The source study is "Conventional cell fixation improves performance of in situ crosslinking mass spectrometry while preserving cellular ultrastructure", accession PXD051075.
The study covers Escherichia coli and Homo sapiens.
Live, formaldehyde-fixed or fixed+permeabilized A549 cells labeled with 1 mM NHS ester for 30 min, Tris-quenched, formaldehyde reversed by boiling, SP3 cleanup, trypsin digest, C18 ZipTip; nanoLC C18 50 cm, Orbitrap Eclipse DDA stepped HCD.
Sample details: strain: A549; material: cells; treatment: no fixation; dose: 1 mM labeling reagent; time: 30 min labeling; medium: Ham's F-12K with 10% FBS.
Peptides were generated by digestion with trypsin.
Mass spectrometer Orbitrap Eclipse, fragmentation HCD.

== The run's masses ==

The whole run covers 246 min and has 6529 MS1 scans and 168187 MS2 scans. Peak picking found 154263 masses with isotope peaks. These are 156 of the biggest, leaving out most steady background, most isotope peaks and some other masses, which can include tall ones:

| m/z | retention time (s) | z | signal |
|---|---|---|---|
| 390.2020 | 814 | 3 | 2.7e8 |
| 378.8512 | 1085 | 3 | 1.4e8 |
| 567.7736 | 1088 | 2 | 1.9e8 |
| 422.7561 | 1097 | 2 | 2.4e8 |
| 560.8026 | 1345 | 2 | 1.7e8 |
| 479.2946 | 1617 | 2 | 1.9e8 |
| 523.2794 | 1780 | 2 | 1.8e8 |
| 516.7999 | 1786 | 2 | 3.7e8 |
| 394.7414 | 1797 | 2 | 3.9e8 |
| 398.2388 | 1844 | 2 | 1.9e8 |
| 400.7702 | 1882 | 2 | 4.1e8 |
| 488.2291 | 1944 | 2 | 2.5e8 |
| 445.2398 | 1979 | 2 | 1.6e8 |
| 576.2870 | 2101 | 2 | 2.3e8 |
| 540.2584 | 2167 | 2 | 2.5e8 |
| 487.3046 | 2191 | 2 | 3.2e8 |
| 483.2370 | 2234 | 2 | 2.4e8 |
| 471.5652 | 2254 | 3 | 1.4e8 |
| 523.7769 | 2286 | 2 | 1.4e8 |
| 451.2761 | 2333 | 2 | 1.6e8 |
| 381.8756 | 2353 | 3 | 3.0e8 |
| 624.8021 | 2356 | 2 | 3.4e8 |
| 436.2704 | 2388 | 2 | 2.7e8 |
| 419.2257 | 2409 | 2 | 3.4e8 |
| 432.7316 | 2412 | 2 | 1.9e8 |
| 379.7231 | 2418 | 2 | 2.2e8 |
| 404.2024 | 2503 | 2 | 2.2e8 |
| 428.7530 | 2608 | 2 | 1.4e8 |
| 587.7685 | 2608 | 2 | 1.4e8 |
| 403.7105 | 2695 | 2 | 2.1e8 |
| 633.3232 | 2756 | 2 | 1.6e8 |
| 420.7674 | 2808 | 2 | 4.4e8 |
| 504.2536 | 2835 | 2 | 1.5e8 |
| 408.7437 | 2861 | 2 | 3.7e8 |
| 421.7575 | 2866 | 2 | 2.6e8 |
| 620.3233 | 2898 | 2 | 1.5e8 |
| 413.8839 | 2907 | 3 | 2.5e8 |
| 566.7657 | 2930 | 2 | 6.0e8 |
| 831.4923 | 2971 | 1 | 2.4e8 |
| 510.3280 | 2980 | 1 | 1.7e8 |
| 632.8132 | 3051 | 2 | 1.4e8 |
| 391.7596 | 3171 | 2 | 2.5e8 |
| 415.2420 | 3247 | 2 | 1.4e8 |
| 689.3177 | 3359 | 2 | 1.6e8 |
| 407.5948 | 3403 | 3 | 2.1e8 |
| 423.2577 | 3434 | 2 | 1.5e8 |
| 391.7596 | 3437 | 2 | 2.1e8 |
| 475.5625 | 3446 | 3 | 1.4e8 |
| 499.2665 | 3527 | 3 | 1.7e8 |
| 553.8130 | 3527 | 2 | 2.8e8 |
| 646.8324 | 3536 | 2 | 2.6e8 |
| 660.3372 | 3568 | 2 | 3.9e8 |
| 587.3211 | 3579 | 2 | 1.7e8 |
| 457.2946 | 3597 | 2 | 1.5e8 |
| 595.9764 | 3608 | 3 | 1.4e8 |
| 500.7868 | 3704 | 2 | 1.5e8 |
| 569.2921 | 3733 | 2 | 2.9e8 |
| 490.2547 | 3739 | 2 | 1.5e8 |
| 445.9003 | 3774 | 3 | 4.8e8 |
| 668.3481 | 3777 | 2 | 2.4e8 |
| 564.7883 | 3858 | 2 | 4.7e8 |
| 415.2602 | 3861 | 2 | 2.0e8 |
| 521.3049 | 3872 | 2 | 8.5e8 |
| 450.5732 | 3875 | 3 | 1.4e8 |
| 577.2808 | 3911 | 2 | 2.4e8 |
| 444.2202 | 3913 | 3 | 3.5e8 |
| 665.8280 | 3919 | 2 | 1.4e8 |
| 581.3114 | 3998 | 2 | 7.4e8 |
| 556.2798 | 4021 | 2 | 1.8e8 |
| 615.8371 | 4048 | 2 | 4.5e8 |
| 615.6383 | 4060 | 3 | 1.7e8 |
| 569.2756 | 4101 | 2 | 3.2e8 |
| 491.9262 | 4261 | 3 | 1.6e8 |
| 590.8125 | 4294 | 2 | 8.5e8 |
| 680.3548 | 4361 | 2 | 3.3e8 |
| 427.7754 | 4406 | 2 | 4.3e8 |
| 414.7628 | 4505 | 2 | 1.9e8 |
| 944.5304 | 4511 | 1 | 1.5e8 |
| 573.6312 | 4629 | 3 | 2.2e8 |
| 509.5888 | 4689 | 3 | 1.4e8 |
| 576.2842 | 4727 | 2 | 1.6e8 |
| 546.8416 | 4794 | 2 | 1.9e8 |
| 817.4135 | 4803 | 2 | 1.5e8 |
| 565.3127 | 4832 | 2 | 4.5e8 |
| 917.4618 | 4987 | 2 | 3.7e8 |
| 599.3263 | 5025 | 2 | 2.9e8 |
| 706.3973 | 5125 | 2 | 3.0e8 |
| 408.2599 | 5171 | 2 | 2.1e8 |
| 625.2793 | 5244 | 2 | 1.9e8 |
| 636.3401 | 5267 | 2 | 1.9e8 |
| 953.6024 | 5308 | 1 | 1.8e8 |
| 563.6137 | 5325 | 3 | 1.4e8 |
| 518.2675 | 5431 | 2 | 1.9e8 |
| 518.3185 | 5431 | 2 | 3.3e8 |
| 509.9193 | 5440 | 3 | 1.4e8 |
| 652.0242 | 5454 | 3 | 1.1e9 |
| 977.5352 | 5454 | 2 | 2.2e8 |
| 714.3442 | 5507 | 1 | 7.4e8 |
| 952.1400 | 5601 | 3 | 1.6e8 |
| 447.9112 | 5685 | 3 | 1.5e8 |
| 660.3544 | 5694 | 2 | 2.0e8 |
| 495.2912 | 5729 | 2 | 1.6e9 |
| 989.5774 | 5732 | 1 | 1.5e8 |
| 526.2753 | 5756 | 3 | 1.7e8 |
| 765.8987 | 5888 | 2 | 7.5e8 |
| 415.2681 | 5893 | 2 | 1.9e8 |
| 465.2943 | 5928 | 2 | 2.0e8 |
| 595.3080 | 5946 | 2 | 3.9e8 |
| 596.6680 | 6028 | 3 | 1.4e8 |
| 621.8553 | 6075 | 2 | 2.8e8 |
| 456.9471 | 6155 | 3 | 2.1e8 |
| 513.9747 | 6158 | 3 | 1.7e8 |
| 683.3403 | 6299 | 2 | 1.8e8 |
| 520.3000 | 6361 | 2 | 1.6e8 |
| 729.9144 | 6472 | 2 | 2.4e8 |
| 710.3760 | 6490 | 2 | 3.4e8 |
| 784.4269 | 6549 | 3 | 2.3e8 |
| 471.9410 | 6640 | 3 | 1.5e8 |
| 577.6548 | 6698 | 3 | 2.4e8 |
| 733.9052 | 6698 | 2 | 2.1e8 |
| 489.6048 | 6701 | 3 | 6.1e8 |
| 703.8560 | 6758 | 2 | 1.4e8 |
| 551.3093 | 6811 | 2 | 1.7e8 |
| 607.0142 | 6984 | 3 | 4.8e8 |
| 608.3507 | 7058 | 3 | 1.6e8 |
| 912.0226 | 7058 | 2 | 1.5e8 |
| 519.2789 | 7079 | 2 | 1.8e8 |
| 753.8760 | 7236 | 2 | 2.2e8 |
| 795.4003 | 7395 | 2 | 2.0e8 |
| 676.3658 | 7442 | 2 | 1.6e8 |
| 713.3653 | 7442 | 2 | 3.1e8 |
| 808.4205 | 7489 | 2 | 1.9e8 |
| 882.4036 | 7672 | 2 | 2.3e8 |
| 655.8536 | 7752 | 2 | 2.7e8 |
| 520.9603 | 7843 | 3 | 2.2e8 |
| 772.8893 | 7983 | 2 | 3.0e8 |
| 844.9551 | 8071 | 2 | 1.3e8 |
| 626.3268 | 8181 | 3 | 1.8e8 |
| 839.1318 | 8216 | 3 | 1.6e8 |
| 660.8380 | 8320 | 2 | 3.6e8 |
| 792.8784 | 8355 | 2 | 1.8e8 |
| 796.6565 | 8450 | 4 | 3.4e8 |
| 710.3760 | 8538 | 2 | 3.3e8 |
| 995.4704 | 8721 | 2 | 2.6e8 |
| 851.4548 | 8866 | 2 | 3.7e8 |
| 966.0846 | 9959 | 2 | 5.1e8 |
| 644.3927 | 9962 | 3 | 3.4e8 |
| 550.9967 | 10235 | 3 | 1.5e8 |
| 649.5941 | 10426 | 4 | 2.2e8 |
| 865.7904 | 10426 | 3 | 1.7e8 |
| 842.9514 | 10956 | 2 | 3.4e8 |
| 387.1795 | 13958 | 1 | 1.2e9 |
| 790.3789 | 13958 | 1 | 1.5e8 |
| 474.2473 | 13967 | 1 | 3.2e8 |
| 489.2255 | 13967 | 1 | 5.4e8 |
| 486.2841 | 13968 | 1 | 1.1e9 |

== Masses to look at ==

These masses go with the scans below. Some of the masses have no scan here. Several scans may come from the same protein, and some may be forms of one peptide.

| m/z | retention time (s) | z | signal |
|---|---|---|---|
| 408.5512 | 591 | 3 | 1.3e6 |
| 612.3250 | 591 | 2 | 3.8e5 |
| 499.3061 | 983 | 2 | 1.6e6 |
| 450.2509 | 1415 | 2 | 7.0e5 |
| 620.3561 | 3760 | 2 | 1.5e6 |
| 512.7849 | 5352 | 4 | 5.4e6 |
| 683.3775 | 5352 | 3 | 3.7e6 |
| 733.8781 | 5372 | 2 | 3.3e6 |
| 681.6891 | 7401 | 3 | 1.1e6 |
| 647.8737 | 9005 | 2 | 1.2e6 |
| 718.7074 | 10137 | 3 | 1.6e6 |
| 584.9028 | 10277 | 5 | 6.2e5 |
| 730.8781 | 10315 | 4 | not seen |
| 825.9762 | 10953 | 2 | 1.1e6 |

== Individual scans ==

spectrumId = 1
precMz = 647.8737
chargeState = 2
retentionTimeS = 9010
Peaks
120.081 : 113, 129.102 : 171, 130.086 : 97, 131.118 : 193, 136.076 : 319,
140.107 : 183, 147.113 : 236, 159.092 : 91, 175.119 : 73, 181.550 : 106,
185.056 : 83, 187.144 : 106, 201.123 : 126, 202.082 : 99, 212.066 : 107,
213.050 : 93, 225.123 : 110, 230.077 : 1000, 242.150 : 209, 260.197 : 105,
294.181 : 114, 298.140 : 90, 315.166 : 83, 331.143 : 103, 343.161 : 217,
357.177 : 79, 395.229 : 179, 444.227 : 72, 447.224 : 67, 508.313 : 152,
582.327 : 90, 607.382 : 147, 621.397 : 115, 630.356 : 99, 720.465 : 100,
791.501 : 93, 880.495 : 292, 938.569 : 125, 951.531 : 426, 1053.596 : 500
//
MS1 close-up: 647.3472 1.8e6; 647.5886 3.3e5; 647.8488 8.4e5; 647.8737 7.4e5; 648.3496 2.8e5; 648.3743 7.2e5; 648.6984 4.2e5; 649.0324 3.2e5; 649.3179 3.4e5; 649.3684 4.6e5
Fragment annotation: {"immonium F": 120.081, "y1-H2O": 129.102, "y1-NH3": 130.086, "y1": 147.113, "b2-NH3": 225.123, "b2": 242.150, "y2": 260.197, "b3": 357.177, "internal DFK(+56.03)": 447.224, "y9-H2O^2": 582.327, "y5": 607.382, "y6": 791.501, "y7": 938.569, "y8": 1053.596}
Proposed peptides:
1. LQDFK(+56.03)SFLLK: high

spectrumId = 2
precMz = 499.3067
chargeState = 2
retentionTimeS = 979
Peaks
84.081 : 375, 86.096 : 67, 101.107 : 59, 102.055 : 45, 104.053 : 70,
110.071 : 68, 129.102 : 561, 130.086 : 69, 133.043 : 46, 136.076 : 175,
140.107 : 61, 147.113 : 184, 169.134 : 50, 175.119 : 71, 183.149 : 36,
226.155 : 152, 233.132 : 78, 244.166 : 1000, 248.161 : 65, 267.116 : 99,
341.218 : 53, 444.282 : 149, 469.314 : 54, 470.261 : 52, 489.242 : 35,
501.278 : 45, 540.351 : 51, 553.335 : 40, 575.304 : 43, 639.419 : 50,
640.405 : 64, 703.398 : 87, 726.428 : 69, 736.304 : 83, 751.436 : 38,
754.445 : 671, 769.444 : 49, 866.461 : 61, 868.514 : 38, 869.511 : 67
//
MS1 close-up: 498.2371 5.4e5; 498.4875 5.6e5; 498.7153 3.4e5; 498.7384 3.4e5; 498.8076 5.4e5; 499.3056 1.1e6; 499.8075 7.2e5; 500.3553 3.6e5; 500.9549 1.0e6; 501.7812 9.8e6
Fragment annotation: {"immonium K-NH3": 84.081, "a1": 101.107, "y1-H2O": 129.102, "y1-NH3": 130.086, "y1": 147.113, "b4-H2O^2": 226.155, "y2": 244.166, "internal GVK(+56.03)": 341.218, "b4": 469.314, "internal K(+56.03)AVD": 470.261, "b5": 540.351, "b6": 639.419, "b7": 754.445, "y8": 869.511}
Proposed peptides:
1. KGVK(+56.03)AVDPK: moderate
2. K(+56.03)GVKAVDPK: very low

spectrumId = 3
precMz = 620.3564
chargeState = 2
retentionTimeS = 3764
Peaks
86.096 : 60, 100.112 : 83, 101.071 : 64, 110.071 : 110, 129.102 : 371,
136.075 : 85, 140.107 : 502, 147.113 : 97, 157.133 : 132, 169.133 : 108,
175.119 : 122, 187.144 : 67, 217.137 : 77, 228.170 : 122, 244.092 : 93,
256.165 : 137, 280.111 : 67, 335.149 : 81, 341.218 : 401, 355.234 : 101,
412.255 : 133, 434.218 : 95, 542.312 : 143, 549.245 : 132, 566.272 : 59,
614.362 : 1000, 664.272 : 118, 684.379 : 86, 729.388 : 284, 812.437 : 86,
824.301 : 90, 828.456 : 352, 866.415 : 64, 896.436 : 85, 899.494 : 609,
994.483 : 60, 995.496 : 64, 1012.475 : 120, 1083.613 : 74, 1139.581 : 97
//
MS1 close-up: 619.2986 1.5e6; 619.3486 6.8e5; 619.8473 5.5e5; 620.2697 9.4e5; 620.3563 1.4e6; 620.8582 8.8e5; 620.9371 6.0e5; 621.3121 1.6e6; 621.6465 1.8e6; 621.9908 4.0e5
Fragment annotation: {"a2": 129.102, "y1": 175.119, "b5^2": 256.165, "b3": 341.218, "internal VK(+56.03)A": 355.234, "b4": 412.255, "y9^2": 542.312, "y5": 614.362, "y6": 729.388, "y7": 828.456, "y8": 899.494, "y9": 1083.613}
Proposed peptides:
1. GVK(+56.03)AVDPK(+56.03)TGR: high

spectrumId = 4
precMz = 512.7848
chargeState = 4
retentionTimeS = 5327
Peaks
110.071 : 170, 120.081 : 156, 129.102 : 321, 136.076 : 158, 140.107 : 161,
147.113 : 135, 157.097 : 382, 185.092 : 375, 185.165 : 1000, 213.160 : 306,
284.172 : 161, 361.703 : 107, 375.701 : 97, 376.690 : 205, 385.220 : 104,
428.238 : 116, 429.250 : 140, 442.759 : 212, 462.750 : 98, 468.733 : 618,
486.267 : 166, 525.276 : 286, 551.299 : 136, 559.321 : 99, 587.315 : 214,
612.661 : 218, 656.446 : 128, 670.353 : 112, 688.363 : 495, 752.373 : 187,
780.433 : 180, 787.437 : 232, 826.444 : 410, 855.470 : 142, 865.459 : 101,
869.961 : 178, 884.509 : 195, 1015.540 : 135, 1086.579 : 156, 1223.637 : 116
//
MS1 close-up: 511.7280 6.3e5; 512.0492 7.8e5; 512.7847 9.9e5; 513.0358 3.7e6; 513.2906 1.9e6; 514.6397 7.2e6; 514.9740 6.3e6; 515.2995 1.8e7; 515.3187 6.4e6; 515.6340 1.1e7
Fragment annotation: {"immonium H": 110.071, "immonium F": 120.081, "y1-H2O": 129.102, "y1": 147.113, "internal PS-CO": 157.097, "internal PS": 185.092, "a2": 185.165, "b2": 213.160, "y2": 284.172, "y3": 385.220, "internal PFK(+56.03)": 429.250, "y4": 486.267, "y14^3": 551.299, "y5": 587.315, "y16^3": 612.661, "y6-H2O": 670.353, "y6": 688.363, "internal PFK(+56.03)HAD": 752.373, "y7": 787.437, "y14^2": 826.444, "y15^2": 869.961, "y9": 1015.540, "y10": 1086.579, "y11": 1223.637}
Proposed peptides:
1. VIPSPFK(+56.03)HADIVTTTTHK: high

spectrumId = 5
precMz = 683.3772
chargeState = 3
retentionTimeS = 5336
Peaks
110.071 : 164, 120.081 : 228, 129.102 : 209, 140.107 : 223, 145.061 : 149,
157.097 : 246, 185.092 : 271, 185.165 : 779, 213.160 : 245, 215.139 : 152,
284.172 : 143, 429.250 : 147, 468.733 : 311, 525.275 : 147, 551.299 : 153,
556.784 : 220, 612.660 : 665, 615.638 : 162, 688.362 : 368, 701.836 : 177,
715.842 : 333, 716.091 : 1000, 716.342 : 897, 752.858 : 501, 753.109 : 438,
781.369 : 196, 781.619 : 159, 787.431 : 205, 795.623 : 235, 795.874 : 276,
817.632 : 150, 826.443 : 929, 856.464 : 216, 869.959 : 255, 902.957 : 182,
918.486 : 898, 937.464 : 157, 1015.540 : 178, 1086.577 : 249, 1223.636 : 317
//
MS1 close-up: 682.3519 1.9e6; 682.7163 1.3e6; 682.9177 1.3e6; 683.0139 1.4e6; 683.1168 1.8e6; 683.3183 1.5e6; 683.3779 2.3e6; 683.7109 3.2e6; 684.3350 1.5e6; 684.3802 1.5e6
The same neutral mass as scan 4, in a different charge state and at about the same time. Recurring here: that scan's y6, y7, y9, y10, y11, y14^2, y15^2 and y16^3.
Fragment annotation: {"immonium H": 110.071, "immonium F": 120.081, "y1-H2O": 129.102, "a2": 185.165, "b2": 213.160, "y2": 284.172, "internal PFK(+56.03)": 429.250, "y16^3": 612.660, "y6": 688.362, "y7": 787.431, "y14^2": 826.443, "y15^2": 869.959, "y16^2": 918.486, "y9": 1015.540, "y10": 1086.577, "y11": 1223.636}
Proposed peptides:
1. VIPSPFK(+56.03)HADIVTTTTHK: high

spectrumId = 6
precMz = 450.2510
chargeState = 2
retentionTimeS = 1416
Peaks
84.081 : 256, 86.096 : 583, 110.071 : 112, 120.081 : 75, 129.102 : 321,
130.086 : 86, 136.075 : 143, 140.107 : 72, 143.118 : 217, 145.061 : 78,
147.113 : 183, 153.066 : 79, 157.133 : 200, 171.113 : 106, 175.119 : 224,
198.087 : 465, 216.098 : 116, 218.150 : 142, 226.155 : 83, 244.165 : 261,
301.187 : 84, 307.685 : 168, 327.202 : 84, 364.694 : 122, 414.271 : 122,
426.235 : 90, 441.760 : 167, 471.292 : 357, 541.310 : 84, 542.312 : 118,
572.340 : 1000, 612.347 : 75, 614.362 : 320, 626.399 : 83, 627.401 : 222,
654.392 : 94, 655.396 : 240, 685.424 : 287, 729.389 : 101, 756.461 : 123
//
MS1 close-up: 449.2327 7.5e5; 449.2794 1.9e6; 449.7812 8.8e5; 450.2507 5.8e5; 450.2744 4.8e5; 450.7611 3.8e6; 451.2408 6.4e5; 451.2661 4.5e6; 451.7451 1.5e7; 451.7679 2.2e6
Fragment annotation: {"a2": 143.118, "b2": 171.113, "y1": 175.119, "y5^2": 307.685, "y5": 614.362, "y6": 729.389}
Proposed peptides:
1. AVDPK(+56.03)TGR: low

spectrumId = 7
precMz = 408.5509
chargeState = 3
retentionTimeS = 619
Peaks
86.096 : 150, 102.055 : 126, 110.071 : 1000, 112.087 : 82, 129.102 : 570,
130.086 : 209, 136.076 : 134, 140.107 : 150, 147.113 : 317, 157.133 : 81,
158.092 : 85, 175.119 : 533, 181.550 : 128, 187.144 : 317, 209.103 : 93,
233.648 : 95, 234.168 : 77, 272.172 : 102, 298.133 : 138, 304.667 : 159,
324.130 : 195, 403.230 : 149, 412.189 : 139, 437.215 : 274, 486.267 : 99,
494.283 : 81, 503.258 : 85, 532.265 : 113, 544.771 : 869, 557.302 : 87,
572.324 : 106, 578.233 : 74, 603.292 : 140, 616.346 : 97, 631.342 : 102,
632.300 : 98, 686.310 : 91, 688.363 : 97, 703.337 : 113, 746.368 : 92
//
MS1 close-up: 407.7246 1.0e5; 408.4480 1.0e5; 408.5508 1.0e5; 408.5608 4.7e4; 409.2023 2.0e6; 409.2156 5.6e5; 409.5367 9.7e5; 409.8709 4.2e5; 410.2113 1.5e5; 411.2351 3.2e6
Against scan 4, the neutral mass is about 824.48 Da lighter. Recurring here: scan 4's y1, y4 and y6.
Fragment annotation: {"immonium L/I": 86.096, "immonium H": 110.071, "y1-H2O": 129.102, "y1-NH3": 130.086, "y1": 147.113, "b2": 209.103, "b3": 324.130, "b4": 437.215, "y4": 486.267, "y6": 688.363}
Proposed peptides:
1. HADIVTTTTHK: very high

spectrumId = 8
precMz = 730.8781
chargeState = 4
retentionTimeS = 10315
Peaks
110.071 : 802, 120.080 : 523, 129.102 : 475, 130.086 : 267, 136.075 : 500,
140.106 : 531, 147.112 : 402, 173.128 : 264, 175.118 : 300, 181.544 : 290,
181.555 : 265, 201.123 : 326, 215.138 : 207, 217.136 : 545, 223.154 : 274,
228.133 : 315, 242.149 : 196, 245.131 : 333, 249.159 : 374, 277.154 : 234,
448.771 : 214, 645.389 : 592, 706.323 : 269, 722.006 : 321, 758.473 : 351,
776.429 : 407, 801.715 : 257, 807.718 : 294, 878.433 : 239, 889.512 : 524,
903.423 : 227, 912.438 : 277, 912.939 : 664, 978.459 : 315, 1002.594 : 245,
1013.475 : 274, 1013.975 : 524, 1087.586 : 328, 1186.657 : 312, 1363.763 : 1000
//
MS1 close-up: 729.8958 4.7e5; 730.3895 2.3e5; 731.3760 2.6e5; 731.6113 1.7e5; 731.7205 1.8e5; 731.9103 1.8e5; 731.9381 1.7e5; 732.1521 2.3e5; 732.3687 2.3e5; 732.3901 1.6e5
Fragment annotation: {"immonium H": 110.071, "y1-H2O": 129.102, "y1-NH3": 130.086, "y1": 147.112, "y2-NH3": 201.123, "internal VAA": 242.149, "y7": 645.389, "b11^2": 706.323, "y8": 758.473, "b15^2": 912.438, "b17^2": 1013.475, "b17^2 isotope": 1013.975}
Proposed peptides:
1. MREVC(+57.02)DEVK(+56.03)AHLLADMAHISGLVAAK: very low

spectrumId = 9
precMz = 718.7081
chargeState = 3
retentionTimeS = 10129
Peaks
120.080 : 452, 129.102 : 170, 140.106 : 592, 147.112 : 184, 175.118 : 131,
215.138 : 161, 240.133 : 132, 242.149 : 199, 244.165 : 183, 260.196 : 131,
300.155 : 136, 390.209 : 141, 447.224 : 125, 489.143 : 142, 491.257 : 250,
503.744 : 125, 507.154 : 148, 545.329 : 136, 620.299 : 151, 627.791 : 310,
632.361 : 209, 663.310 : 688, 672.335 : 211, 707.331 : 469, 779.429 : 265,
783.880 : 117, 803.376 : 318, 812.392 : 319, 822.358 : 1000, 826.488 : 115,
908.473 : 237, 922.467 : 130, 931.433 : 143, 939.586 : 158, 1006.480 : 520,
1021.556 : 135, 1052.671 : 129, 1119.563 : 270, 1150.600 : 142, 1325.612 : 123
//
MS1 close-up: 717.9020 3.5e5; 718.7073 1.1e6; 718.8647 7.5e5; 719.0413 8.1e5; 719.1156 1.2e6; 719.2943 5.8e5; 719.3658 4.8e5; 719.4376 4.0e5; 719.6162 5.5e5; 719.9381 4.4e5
Compared with scan 1, this peptide measures about 859.37 Da heavier. Shared peaks include that scan's b2. Shifted by that mass: that scan's y1 to 1006.480 (y8 here), y2 to 1119.563 (y9 here).
Fragment annotation: {"immonium F": 120.080, "y1": 175.118, "b2": 242.149, "y3": 390.209, "internal DFK(+56.03)": 447.224, "y4": 491.257, "y8^2": 503.744, "y5": 620.299, "y6": 707.331, "y7": 822.358, "b7": 922.467, "y8": 1006.480, "y9": 1119.563}
Proposed peptides:
1. LQDFK(+56.03)SFLLK(+56.03)DSETSQR: high

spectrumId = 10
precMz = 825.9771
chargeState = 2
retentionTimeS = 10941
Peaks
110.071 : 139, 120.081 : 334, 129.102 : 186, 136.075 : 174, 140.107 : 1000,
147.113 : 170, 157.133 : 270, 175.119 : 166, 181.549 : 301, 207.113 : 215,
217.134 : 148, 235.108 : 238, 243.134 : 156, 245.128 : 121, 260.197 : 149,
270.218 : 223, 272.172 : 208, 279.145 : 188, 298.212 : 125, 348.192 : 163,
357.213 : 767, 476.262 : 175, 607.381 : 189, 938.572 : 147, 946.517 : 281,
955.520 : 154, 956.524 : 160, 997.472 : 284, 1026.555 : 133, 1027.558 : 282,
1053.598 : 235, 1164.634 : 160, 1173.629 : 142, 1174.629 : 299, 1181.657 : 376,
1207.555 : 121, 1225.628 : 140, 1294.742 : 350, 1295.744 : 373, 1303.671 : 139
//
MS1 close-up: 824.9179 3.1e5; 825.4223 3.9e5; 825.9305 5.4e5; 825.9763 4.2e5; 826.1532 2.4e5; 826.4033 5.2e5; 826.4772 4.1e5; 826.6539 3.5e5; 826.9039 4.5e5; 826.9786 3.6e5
Compared with scan 1, the neutral mass is about 356.21 Da heavier. The peaks in common include that scan's y1, y2, y5, y7 and y8.
Fragment annotation: {"immonium F": 120.081, "y1-H2O": 129.102, "y1": 147.113, "y2": 260.197, "b6-H2O^2": 348.192, "b3": 357.213, "y5": 607.381, "y7": 938.572, "b8-H2O": 1026.555, "y8": 1053.598, "y9-NH3": 1164.634, "y9": 1181.657, "y10": 1294.742, "y10 isotope": 1295.744}
Proposed peptides:
1. TAK(+56.03)LQDFK(+56.03)SFLLK: high

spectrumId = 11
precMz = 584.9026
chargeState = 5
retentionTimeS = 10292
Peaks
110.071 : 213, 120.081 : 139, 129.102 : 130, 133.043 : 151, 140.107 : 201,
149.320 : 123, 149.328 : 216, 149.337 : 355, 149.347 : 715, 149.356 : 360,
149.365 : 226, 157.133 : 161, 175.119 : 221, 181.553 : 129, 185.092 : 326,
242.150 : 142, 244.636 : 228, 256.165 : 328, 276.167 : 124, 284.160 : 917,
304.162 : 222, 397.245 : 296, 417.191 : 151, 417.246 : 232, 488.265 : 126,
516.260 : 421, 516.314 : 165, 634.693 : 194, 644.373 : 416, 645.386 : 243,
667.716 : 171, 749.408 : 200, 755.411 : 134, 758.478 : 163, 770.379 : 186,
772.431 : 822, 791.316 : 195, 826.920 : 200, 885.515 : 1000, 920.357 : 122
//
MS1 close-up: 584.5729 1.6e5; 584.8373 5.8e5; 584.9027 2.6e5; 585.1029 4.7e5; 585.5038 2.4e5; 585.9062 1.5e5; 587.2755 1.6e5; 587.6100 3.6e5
Fragment annotation: nothing assigned
Proposed peptides: none found

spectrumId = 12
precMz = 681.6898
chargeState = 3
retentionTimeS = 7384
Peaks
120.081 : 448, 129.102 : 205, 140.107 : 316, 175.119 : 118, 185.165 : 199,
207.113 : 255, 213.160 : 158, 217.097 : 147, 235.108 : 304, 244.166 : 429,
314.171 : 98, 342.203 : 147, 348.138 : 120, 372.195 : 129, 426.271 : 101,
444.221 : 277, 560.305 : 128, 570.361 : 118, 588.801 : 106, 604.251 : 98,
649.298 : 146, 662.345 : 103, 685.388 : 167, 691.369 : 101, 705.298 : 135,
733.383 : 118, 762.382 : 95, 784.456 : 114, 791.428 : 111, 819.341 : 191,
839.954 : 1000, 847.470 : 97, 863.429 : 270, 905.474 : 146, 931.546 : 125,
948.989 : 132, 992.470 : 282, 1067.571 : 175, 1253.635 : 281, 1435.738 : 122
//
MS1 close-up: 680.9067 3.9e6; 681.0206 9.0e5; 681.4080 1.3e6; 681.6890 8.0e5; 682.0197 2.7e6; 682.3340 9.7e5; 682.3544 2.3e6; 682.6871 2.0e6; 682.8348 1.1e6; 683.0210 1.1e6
Fragment annotation: {"y1": 175.119, "a2": 185.165, "b2": 213.160, "b3": 342.203, "y4": 444.221, "y5": 604.251, "y6": 705.298, "y7": 819.341}
Proposed peptides:
1. VLELVSITANK(+56.03)NTC(+57.02)PGDR: low

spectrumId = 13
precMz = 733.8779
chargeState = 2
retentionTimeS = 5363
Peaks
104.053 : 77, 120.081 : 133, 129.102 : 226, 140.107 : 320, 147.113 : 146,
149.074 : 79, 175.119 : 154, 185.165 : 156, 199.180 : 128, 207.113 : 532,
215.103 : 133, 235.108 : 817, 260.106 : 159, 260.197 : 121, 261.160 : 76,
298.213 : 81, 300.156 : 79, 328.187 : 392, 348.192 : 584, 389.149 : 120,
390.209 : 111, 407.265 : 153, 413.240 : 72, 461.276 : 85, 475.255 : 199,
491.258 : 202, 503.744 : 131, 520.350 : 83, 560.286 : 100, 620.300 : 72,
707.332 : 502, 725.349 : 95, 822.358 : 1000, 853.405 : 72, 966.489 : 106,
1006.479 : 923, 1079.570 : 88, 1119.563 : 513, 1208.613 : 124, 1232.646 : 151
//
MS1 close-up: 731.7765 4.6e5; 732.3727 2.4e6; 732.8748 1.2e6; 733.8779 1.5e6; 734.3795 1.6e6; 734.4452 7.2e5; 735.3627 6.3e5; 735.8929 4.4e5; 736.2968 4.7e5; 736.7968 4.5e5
Relative to scan 9, this peptide measures about 687.36 Da lighter. Shared peaks include that scan's y3, y4, y5, y6, y7, y8, y8^2 and y9. Shifted by that mass: that scan's b7 to 235.108 (b2 here).
Fragment annotation: {"immonium F": 120.081, "y1": 175.119, "a2": 207.113, "b2": 235.108, "internal FL": 261.160, "internal LK(+56.03)": 298.213, "internal K(+56.03)D": 300.156, "b3": 348.192, "y3": 390.209, "internal LK(+56.03)D": 413.240, "b4": 461.276, "y4": 491.258, "y8^2": 503.744, "y9^2": 560.286, "y5": 620.300, "y6": 707.332, "y7": 822.358, "y8": 1006.479, "y9": 1119.563, "y10": 1232.646}
Proposed peptides:
1. SFLLK(+56.03)DSETSQR: high

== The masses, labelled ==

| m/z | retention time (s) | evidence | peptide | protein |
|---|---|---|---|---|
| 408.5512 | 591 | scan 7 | HADIVTTTTHK | SHMT2 |
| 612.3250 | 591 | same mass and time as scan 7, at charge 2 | HADIVTTTTHK | SHMT2 |
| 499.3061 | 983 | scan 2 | KGVK(+56.03)AVDPK (site uncertain) | SHMT2 |
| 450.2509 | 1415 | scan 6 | AVDPK(+56.03)TGR (only a guess) | SHMT2, if the peptide is right |
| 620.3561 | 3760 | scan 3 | GVK(+56.03)AVDPK(+56.03)TGR | SHMT2 |
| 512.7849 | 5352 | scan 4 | VIPSPFK(+56.03)HADIVTTTTHK | SHMT2 |
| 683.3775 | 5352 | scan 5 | VIPSPFK(+56.03)HADIVTTTTHK | SHMT2 |
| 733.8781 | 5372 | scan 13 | SFLLK(+56.03)DSETSQR | SHMT2 |
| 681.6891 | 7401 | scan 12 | VLELVSITANK(+56.03)NTC(+57.02)PGDR (only a guess) | SHMT2, if the peptide is right |
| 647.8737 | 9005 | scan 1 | LQDFK(+56.03)SFLLK | SHMT2 |
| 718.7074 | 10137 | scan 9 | LQDFK(+56.03)SFLLK(+56.03)DSETSQR | SHMT2 |
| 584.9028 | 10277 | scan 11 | not assigned | - |
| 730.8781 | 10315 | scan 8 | MREVC(+57.02)DEVK(+56.03)AHLLADMAHISGLVAAK (only a guess) | SHMT2, if the peptide is right |
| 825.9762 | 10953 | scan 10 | TAK(+56.03)LQDFK(+56.03)SFLLK | SHMT2 |

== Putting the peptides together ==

- Scans 1, 2, 3, 4, 5, 7, 9, 10 and 13: 8 peptides of Serine hydroxymethyltransferase, mitochondrial (SHMT2, P34897). These scans cover residues 263-280, 294-305 and 462-481 of its 504 residues. Scans 6, 8 and 12 may belong here too.